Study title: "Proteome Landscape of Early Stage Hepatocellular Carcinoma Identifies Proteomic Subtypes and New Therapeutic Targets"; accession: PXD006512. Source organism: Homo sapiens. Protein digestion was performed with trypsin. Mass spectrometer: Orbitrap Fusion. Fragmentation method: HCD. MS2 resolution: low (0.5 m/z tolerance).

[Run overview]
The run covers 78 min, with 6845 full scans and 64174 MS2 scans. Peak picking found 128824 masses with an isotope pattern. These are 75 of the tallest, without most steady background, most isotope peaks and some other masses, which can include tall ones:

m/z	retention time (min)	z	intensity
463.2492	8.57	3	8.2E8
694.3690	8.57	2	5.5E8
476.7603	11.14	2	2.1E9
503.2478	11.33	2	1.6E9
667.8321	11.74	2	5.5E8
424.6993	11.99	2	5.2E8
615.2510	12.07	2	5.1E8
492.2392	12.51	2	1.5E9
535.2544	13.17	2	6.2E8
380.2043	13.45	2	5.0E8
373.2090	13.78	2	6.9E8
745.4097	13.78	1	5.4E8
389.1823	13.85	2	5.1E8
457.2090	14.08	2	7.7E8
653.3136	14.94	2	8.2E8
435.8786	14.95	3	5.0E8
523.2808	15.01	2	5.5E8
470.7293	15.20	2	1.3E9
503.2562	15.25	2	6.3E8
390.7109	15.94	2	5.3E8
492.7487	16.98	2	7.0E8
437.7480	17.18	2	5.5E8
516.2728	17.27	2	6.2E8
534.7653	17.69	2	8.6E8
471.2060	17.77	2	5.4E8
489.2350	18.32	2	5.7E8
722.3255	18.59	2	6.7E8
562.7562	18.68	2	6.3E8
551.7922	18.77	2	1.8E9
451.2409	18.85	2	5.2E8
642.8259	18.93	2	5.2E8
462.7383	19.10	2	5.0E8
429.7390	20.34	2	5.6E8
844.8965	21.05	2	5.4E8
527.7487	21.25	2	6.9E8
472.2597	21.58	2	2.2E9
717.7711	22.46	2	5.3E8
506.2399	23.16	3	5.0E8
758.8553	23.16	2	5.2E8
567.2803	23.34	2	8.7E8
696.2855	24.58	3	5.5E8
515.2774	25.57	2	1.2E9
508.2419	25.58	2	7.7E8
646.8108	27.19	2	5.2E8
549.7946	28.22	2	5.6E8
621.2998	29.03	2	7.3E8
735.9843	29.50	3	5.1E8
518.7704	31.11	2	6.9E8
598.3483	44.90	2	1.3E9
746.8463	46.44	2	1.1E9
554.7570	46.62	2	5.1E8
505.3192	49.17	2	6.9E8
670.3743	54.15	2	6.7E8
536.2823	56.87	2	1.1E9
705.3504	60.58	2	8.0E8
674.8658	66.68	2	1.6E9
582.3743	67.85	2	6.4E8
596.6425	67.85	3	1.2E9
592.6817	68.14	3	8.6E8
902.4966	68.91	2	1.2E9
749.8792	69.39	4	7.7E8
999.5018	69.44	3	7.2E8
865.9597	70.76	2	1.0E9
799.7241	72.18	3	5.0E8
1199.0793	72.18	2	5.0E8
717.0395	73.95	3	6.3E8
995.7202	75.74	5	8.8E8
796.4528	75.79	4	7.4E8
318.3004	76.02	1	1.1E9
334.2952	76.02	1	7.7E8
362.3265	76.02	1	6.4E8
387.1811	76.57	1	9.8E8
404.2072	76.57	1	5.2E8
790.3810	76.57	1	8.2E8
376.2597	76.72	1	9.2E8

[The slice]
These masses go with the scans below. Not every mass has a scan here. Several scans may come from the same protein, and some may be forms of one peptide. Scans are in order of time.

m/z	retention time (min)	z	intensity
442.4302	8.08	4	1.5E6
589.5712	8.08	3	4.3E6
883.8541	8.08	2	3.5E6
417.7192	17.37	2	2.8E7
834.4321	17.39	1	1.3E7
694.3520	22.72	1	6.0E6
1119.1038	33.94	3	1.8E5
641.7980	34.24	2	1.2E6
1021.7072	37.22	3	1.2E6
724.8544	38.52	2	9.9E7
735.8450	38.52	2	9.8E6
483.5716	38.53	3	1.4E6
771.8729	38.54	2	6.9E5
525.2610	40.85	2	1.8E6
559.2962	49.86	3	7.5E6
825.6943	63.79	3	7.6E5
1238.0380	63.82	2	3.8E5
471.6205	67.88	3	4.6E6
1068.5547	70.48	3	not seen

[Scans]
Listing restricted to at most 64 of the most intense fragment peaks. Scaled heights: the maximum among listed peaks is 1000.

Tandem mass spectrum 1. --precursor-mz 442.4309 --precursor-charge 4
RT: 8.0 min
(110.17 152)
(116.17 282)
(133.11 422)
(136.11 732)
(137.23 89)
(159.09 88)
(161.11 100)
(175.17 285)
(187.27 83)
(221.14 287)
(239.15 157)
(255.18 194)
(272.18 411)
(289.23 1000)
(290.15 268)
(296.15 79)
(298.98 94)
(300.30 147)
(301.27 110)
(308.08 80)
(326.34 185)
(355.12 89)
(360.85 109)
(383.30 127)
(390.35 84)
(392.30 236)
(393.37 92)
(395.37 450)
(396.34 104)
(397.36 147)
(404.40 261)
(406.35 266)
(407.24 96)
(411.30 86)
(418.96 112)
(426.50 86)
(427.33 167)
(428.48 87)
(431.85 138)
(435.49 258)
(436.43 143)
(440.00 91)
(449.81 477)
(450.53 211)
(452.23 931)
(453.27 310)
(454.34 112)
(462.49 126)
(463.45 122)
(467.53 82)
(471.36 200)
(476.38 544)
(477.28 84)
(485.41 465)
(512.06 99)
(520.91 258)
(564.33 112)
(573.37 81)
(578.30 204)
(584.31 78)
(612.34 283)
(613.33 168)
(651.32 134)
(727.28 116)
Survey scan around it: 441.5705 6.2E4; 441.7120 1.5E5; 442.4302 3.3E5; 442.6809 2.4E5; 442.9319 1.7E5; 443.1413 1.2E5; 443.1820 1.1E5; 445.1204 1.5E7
Possible identities:
  STHTHSC(+57.02)SAADC(+57.02)YNR | 0.99
Protein: Shiftless antiviral inhibitor of ribosomal frameshifting protein (SHFL, Q9NUL5)
Fragment assignments: 110.17: imm H, 136.11: imm Y, 161.11: a2, 175.17: y1, 272.18: y2-17, 289.23: y2, 326.34: b6^2 or b3, 406.35: b7^2, 427.33: b4, 435.49: y7^2, 449.81: b8^2, 452.23: y3, 453.27: y3 isotope, 476.38: b9-18^2, 485.41: b9^2, 520.91: b10^2, 564.33: b5, 578.30: b11^2, 612.34: y4, 651.32: b6, 727.28: y5

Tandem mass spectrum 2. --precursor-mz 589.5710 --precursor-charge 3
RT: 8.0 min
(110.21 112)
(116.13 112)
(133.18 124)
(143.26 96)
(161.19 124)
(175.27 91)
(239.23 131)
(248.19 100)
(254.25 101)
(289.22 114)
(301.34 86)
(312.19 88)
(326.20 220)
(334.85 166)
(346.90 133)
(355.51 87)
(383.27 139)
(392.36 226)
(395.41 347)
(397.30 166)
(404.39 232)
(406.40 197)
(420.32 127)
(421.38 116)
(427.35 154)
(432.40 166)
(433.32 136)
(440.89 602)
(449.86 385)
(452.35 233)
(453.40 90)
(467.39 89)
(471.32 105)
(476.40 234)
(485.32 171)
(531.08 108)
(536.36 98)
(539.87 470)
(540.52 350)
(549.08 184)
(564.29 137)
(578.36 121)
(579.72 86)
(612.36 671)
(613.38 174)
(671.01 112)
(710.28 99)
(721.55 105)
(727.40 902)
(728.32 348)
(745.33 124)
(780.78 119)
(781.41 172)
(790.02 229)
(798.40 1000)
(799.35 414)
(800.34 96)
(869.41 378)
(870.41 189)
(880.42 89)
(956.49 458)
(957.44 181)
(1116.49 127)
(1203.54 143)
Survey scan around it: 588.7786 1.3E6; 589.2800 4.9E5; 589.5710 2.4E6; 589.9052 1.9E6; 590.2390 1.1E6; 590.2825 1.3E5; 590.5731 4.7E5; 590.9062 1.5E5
The same neutral mass as scan 1, at another charge and at about the same time. Shared peaks include scan 1's b8^2, b9^2, b11^2, y1, y2, y3, y4 and y5.
Possible identities:
  STHTHSC(+57.02)SAADC(+57.02)YNR | 0.99
Protein: Shiftless antiviral inhibitor of ribosomal frameshifting protein (SHFL, Q9NUL5)
Fragment assignments: 110.21: imm H, 161.19: a2, 175.27: y1, 289.22: y2, 326.20: b3, 397.30: b7-18^2, 406.40: b7^2, 427.35: b4, 440.89: b8-18^2, 449.86: b8^2, 452.35: y3, 453.40: y3 isotope, 476.40: b9-18^2, 485.32: b9^2, 536.36: a5, 564.29: b5, 578.36: b11^2, 612.36: y4, 613.38: y4 isotope, 671.01: y11^2, 721.55: y12^2, 727.40: y5, 728.32: y5 isotope, 790.02: y13^2, 798.40: y6, 799.35: y6 isotope, 869.41: y7, 870.41: y7 isotope, 880.42: b8-18, 956.49: y8, 957.44: y8 isotope, 1116.49: y9, 1203.54: y10

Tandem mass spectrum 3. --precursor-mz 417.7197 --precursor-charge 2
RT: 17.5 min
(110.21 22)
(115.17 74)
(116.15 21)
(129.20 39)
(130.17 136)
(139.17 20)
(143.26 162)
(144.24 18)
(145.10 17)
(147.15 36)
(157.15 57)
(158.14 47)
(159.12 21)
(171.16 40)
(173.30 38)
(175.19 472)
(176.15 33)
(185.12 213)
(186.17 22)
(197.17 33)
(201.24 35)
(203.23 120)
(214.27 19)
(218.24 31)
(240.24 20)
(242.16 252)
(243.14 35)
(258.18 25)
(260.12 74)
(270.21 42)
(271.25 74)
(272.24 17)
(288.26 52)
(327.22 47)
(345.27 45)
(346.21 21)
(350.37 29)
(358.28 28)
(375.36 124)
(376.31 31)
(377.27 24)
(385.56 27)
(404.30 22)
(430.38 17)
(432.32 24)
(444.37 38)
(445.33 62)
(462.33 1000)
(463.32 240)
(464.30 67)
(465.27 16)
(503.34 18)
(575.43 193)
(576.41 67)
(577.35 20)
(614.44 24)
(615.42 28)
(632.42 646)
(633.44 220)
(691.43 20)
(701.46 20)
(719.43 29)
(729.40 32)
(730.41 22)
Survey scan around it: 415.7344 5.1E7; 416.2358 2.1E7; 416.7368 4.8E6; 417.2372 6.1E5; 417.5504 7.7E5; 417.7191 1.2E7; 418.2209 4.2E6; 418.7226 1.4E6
Possible identities:
  DSGISSIR | 0.99
Protein: Dolichyl-diphosphooligosaccharide--protein glycosyltransferase subunit 1 (RPN1, P04843)
Fragment assignments: 157.15: y1-18, 175.19: y1, 185.12: b2-18, 203.23: b2, 242.16: b3-18, 260.12: b3, 270.21: y2-18, 271.25: y2-17, 288.26: y2, 345.27: a4, 358.28: y3-17, 375.36: y3, 376.31: y3 isotope, 432.32: a5, 444.37: y4-18, 445.33: y4-17, 462.33: y4, 463.32: y4 isotope, 575.43: y5, 576.41: y5 isotope, 614.44: y6-18, 615.42: y6-17, 632.42: y6, 633.44: y6 isotope, 701.46: y7-18, 719.43: y7

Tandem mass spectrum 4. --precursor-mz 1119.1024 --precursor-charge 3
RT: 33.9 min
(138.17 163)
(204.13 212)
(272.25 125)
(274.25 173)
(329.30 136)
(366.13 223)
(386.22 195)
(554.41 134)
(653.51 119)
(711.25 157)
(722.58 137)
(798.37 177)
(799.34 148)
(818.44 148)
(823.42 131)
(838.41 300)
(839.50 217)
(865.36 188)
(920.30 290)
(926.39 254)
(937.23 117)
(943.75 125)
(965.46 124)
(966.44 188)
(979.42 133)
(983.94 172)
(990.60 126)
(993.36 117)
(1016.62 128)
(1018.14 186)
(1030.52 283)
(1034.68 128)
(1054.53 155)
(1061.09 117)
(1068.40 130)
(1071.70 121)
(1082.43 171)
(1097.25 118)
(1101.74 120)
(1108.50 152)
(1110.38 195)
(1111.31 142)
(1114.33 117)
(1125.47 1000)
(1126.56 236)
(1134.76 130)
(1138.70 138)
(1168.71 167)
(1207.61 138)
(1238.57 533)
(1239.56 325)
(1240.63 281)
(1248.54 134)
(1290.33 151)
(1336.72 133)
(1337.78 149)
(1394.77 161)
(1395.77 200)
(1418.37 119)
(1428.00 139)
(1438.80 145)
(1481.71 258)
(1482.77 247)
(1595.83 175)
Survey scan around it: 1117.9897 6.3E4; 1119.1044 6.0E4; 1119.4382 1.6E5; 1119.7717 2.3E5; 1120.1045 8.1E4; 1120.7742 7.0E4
Possible identities:
  VNDGVC(+57.02)DC(+57.02)C(+57.02)DGTDEYNSGVIC(+57.02)ENTC(+57.02)K(+57.02)EK | 0.25
  VNDGVC(+57.02)DC(+57.02)C(+57.02)DGTDEYNSGVIC(+57.02)ENTC(+57.02)KEK(+57.02) | 0.10
  something else | 0.65
Protein: Glucosidase 2 subunit beta (PRKCSH, P14314), if the peptide is right
Fragment assignments under the best match: 329.30: b3, 386.22: b4, 798.37: y13^2, 818.44: y6-18, 920.30: b8, 965.46: y7, 1108.50: y8-17, 1125.47: y8, 1126.56: y8 isotope, 1138.70: y19^2, 1238.57: y9, 1239.56: y9 isotope, 1337.78: y10, 1394.77: y11, 1481.71: y12, 1482.77: y12 isotope, 1595.83: y13

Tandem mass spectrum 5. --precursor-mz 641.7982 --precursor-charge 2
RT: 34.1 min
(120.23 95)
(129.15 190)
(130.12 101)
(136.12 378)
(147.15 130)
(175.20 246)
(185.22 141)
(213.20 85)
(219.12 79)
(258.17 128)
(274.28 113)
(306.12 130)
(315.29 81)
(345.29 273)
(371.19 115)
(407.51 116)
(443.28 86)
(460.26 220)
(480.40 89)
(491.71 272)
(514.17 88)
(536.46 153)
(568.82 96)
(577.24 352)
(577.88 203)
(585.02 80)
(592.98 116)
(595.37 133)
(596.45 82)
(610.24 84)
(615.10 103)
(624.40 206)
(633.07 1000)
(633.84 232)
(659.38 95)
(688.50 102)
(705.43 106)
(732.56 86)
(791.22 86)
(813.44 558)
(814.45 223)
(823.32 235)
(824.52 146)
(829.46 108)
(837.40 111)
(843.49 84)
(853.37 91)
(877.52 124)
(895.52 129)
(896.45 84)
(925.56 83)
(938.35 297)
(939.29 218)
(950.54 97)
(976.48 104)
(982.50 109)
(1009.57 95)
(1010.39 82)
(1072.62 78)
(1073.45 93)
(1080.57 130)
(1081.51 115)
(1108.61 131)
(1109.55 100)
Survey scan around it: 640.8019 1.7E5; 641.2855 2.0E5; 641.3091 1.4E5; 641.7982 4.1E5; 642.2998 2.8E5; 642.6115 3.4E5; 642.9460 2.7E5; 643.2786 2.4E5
Possible identities:
  EQISDIDDAVR and a sodium ion in place of a proton (+21.982 Da), position not fixed by the fragments | 0.90
Protein: Activated RNA polymerase II transcriptional coactivator p15 (SUB1, P53999)
Fragment assignments: 175.20: y1, 258.17: b2, 274.28: y2, 345.29: y3, 371.19: b3, 443.28: y4-17, 460.26: y4, 577.24: y10^2 or b5-18, 595.37: b5, 633.07: precursor-18^2, 688.50: y6, 823.32: b7, 938.35: b8, 939.29: b8 isotope, 1009.57: b9, 1108.61: b10, 1109.55: b10 isotope

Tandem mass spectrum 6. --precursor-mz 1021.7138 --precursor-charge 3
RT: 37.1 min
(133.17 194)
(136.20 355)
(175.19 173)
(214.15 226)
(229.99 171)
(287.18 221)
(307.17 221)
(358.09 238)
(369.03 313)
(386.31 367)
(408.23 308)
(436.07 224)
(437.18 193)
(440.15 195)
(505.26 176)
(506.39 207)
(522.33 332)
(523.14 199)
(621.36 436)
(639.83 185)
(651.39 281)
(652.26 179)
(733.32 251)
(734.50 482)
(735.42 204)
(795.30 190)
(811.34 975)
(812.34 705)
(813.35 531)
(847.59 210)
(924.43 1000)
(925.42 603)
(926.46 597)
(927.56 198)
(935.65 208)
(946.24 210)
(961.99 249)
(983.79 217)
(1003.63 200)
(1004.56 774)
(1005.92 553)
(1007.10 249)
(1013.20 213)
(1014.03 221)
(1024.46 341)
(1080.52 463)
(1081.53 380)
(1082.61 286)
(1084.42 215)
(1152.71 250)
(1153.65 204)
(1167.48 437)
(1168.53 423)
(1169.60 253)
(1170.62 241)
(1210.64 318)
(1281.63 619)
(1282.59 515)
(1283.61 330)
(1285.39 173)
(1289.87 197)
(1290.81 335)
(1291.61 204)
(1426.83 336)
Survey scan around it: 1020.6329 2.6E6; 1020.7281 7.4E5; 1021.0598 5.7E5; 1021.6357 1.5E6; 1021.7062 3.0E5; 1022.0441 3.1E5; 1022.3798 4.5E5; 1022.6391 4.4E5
Possible identities: no reliable match

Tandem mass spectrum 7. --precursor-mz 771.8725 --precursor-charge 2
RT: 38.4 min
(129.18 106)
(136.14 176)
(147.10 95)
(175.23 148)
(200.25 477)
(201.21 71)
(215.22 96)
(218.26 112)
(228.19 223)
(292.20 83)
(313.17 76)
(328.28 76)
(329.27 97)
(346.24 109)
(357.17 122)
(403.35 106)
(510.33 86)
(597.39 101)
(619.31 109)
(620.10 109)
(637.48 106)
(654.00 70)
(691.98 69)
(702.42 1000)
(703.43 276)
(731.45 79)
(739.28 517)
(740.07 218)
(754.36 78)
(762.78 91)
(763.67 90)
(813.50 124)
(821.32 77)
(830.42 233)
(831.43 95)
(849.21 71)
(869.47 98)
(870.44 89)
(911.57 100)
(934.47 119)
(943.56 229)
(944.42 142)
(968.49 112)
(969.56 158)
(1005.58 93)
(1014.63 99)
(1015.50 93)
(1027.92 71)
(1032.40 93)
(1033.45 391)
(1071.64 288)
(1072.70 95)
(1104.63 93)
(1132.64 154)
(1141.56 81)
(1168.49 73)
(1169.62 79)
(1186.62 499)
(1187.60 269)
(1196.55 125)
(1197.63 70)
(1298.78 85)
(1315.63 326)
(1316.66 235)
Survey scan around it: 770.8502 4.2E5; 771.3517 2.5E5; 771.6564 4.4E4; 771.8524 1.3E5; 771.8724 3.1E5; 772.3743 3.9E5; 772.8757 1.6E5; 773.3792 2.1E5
Possible identities:
  NLEN(+0.98)GALQPSDLDR | 0.98
Protein: Serine/threonine-protein kinase 24 (STK24, Q9Y6E0)
Fragment assignments: 175.23: y1, 200.25: a2, 228.19: b2, 329.27: a3, 357.17: b3, 403.35: y3, 702.42: y6, 703.43: y6 isotope, 762.78: precursor-18^2, 813.50: a8 or y7-17, 830.42: y7, 831.43: y7 isotope, 943.56: y8, 944.42: y8 isotope, 1014.63: y9, 1071.64: y10, 1072.70: y10 isotope, 1168.49: y11-18, 1169.62: y11-17, 1186.62: y11, 1187.60: y11 isotope, 1315.63: y12, 1316.66: y12 isotope

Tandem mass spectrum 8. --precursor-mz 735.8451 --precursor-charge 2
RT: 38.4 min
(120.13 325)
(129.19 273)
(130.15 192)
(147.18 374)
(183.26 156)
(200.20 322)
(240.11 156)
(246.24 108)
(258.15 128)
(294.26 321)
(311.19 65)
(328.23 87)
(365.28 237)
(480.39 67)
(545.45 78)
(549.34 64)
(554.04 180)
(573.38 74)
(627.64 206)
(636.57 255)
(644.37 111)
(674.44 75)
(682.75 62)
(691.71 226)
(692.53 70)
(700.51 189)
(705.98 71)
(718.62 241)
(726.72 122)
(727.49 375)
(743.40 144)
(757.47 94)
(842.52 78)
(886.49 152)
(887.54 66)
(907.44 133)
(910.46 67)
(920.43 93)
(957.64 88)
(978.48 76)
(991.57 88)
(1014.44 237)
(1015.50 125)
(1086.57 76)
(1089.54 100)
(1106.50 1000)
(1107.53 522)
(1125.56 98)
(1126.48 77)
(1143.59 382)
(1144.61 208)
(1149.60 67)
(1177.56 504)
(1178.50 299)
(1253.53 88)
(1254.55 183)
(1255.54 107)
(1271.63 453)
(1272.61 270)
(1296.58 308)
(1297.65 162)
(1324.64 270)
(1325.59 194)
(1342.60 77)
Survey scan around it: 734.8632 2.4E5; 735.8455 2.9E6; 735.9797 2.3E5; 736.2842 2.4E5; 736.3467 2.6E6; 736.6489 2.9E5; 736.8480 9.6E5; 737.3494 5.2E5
Possible identities: none found

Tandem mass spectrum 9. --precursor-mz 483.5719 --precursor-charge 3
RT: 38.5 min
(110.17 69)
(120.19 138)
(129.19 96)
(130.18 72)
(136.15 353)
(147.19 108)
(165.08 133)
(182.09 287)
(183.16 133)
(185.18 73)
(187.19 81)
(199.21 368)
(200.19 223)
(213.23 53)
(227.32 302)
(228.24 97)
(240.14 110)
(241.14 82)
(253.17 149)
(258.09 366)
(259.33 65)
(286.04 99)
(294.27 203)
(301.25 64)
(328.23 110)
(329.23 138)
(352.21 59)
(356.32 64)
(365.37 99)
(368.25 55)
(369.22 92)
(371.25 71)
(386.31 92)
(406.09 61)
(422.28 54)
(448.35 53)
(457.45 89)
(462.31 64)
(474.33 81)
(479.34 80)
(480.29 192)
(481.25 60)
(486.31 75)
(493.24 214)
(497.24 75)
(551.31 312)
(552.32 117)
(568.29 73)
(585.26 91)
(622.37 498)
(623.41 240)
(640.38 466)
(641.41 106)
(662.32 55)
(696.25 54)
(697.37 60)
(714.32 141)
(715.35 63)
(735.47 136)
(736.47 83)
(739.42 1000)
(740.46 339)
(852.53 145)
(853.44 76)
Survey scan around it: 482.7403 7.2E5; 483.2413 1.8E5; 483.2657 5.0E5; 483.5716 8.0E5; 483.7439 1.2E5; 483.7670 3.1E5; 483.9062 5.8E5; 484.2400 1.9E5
Possible identities:
  AQQEQELAADAFK | 0.99
Protein: Glucosidase 2 subunit beta (PRKCSH, P14314)
Fragment assignments: 120.19: imm F, 129.19: y1-18, 147.19: y1, 182.09: b2-18, 294.27: y2, 328.23: b3, 365.37: y3, 368.25: y7^2, 462.31: y4-18, 480.29: y4, 481.25: y4 isotope, 551.31: y5, 552.32: y5 isotope, 568.29: b5-17, 585.26: b5, 622.37: y6, 623.41: y6 isotope, 697.37: b6-17, 714.32: b6, 715.35: b6 isotope, 735.47: y7, 736.47: y7 isotope

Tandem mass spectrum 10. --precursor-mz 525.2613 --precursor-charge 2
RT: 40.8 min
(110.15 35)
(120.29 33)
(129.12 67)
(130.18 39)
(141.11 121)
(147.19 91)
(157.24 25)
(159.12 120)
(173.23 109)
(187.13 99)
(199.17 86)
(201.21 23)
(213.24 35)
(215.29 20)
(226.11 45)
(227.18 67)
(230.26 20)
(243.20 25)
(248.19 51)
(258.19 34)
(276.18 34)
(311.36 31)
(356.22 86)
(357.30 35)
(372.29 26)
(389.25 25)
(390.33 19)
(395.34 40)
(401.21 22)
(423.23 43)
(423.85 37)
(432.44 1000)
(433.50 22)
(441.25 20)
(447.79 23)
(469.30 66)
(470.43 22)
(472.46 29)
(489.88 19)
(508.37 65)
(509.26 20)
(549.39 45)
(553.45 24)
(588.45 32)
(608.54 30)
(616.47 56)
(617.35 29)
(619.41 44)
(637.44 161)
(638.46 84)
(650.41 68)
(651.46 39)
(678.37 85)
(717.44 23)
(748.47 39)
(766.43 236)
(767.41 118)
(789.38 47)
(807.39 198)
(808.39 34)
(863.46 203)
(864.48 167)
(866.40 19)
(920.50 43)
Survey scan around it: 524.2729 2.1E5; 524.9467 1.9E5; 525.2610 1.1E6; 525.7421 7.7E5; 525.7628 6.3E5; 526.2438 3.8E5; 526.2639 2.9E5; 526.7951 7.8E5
Possible identities:
  ADPEELFTK | 0.99
Protein: Serine/threonine-protein kinase 24 (STK24, Q9Y6E0) (or a close relative)
Fragment assignments: 129.12: y1-18, 147.19: y1, 159.12: a2, 187.13: b2, 230.26: y2-18, 248.19: y2, 432.44: y7^2, 508.37: y4, 509.26: y4 isotope, 619.41: y5-18, 637.44: y5, 638.46: y5 isotope, 748.47: y6-18, 766.43: y6, 767.41: y6 isotope, 863.46: y7

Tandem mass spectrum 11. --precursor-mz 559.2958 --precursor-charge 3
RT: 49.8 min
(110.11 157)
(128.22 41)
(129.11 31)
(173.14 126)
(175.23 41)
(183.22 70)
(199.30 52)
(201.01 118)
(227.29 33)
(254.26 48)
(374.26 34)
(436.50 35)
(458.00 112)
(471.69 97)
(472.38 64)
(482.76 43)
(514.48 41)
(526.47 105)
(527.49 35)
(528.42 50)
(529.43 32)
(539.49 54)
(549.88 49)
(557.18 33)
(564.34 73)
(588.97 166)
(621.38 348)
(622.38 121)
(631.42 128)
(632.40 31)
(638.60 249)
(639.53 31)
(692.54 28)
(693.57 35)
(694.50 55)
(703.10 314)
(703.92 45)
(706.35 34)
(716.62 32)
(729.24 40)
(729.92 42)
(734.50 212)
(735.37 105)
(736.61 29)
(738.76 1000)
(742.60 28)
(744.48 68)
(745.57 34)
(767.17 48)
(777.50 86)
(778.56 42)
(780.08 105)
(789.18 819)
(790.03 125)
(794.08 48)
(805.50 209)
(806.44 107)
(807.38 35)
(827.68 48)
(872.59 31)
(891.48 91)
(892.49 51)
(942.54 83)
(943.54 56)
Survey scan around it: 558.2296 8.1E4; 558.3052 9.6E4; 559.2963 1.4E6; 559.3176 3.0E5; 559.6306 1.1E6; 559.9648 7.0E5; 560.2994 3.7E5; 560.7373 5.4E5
Possible identities: unknown

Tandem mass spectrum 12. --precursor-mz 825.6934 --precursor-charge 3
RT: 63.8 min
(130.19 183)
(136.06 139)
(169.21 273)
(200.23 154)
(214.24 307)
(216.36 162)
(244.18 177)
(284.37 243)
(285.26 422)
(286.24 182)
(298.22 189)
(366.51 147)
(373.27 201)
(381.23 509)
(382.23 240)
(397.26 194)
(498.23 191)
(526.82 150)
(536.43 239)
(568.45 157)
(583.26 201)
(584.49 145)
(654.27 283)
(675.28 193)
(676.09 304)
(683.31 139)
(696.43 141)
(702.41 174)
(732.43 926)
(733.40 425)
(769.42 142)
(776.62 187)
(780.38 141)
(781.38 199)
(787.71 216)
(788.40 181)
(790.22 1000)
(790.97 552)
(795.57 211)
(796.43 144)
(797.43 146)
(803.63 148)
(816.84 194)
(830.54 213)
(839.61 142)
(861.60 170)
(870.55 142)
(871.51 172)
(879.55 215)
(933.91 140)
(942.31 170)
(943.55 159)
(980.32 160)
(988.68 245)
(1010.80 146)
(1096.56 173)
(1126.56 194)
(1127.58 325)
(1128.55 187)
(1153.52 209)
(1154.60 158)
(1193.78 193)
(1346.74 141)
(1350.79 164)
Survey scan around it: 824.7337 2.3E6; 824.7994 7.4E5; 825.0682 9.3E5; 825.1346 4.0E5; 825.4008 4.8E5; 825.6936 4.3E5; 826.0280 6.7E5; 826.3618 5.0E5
Possible identities:
  GWAQMGSPSPC(+57.02)YGC(+57.02)GFPVYPTR | 0.90
Protein: Shiftless antiviral inhibitor of ribosomal frameshifting protein (SHFL, Q9NUL5)
Fragment assignments: 136.06: imm Y, 244.18: b2, 373.27: y3, 536.43: y4, 732.43: y6, 733.40: y6 isotope, 787.71: y13^2, 797.43: b8-18, 870.55: y15-18^2, 879.55: y7, 1096.56: y9, 1153.52: y10, 1154.60: y10 isotope

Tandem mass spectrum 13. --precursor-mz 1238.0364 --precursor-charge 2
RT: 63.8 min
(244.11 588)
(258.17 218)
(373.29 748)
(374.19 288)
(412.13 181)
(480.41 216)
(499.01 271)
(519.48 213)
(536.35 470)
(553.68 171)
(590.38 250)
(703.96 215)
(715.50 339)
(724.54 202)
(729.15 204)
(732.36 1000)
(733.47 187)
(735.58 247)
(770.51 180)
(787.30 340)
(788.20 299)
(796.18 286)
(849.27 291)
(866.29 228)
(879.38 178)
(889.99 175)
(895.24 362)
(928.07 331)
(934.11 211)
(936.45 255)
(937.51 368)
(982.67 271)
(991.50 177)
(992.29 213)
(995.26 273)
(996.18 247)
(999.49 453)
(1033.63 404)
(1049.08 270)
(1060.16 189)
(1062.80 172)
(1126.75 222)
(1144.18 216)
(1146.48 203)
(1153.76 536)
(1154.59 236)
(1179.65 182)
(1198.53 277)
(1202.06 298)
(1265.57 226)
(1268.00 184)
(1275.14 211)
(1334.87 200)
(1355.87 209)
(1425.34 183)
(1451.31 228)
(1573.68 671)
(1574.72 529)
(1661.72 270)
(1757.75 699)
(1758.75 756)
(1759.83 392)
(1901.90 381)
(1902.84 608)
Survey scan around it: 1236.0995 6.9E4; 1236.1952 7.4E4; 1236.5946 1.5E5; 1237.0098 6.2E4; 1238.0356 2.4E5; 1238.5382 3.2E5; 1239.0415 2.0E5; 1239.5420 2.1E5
The same neutral mass as scan 12, at another charge and at about the same time. Shared peaks include that scan's b2, y3, y4, y6, y10 and y13^2.
Possible identities:
  GWAQMGSPSPC(+57.02)YGC(+57.02)GFPVYPTR | 0.99
Protein: Shiftless antiviral inhibitor of ribosomal frameshifting protein (SHFL, Q9NUL5)
Fragment assignments: 244.11: b2, 258.17: y2-18, 373.29: y3, 536.35: y4, 732.36: y6, 733.47: y6 isotope, 787.30: y13^2, 879.38: y7 or y15^2, 936.45: y8, 999.49: b10, 1153.76: y10, 1154.59: y10 isotope, 1573.68: y13, 1574.72: y13 isotope, 1757.75: y15, 1758.75: y15 isotope, 1901.90: y17

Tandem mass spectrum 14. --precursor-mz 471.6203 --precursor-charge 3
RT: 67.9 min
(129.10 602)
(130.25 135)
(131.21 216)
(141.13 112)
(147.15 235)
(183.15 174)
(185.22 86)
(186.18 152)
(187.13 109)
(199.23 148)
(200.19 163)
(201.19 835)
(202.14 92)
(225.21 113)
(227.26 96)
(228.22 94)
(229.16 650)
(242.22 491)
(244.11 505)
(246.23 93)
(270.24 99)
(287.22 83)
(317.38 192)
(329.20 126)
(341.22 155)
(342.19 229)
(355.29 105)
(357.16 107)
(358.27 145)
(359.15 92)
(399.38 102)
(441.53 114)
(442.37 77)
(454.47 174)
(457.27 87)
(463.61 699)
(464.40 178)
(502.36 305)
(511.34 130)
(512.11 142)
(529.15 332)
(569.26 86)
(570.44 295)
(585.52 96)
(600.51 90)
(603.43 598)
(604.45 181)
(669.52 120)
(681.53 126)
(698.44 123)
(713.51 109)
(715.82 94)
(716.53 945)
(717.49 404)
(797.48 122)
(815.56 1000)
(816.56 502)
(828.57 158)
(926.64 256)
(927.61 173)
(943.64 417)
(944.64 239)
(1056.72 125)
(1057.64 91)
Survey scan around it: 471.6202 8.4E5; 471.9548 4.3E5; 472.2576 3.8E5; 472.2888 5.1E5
Possible identities:
  QKLSKLQTIEPK | 0.99
Protein: Lactase/phlorizin hydrolase (LCT, P09848)
Fragment assignments: 129.10: y1-18 or b2^2, 147.15: y1, 229.16: a2 or b4^2, 244.11: y2, 355.29: y3-18, 358.27: y6^2, 457.27: b4, 569.26: y5-18, 585.52: b10^2 or b5, 698.44: b6, 828.57: y7

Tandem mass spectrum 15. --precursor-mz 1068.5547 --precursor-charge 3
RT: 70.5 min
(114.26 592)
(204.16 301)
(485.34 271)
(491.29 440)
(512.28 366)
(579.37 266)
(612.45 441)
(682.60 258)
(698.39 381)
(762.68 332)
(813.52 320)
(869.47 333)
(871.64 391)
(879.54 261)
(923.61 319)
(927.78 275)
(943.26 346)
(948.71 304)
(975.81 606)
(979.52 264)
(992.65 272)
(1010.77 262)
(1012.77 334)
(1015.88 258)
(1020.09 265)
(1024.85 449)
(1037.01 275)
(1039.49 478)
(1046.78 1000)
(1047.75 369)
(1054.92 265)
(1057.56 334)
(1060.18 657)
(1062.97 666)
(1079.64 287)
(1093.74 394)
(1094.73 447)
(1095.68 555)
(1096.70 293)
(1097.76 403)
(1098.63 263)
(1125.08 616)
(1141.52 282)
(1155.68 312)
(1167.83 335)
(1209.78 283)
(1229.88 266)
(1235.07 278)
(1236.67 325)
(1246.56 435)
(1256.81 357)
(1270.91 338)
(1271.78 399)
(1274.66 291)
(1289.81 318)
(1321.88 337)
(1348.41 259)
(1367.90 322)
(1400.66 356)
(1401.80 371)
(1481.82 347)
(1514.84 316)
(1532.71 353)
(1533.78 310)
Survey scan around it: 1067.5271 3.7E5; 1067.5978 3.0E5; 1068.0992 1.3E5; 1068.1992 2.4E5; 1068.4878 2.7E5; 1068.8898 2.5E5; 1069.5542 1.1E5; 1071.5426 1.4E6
Possible identities: no confident match

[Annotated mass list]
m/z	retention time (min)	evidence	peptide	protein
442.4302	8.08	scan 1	STHTHSC(+57.02)SAADC(+57.02)YNR	SHFL
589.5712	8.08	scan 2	STHTHSC(+57.02)SAADC(+57.02)YNR	SHFL
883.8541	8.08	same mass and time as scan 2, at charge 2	STHTHSC(+57.02)SAADC(+57.02)YNR	SHFL
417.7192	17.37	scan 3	DSGISSIR	RPN1
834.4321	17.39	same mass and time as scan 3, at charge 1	DSGISSIR	RPN1
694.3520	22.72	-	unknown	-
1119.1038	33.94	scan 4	VNDGVC(+57.02)DC(+57.02)C(+57.02)DGTDEYNSGVIC(+57.02)ENTC(+57.02)K(+57.02)EK (only a guess)	PRKCSH, if the peptide is right
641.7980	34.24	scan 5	EQISDIDDAVR + a sodium ion in place of a proton (+21.982 Da) (site open)	SUB1
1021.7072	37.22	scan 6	unknown	-
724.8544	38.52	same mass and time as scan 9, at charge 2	AQQEQELAADAFK	PRKCSH
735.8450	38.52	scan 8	unknown	-
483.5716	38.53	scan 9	AQQEQELAADAFK	PRKCSH
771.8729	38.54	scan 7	NLEN(+0.98)GALQPSDLDR	STK24
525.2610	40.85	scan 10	ADPEELFTK	STK24 (or a close relative)
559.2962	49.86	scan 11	unknown	-
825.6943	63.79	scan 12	GWAQMGSPSPC(+57.02)YGC(+57.02)GFPVYPTR	SHFL
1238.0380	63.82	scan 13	GWAQMGSPSPC(+57.02)YGC(+57.02)GFPVYPTR	SHFL
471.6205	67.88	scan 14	QKLSKLQTIEPK	LCT
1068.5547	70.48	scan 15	unknown	-

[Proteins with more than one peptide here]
- Scans 1, 2, 12 and 13: 2 peptides of Shiftless antiviral inhibitor of ribosomal frameshifting protein (SHFL, Q9NUL5). These scans cover residues 164-185 and 199-213 of its 291 residues.
- Scans 7 and 10: 2 peptides of Serine/threonine-protein kinase 24 (STK24, Q9Y6E0). These scans cover residues 30-38 and 348-361 of its 443 residues. 1 of the peptides could also come from a close relative.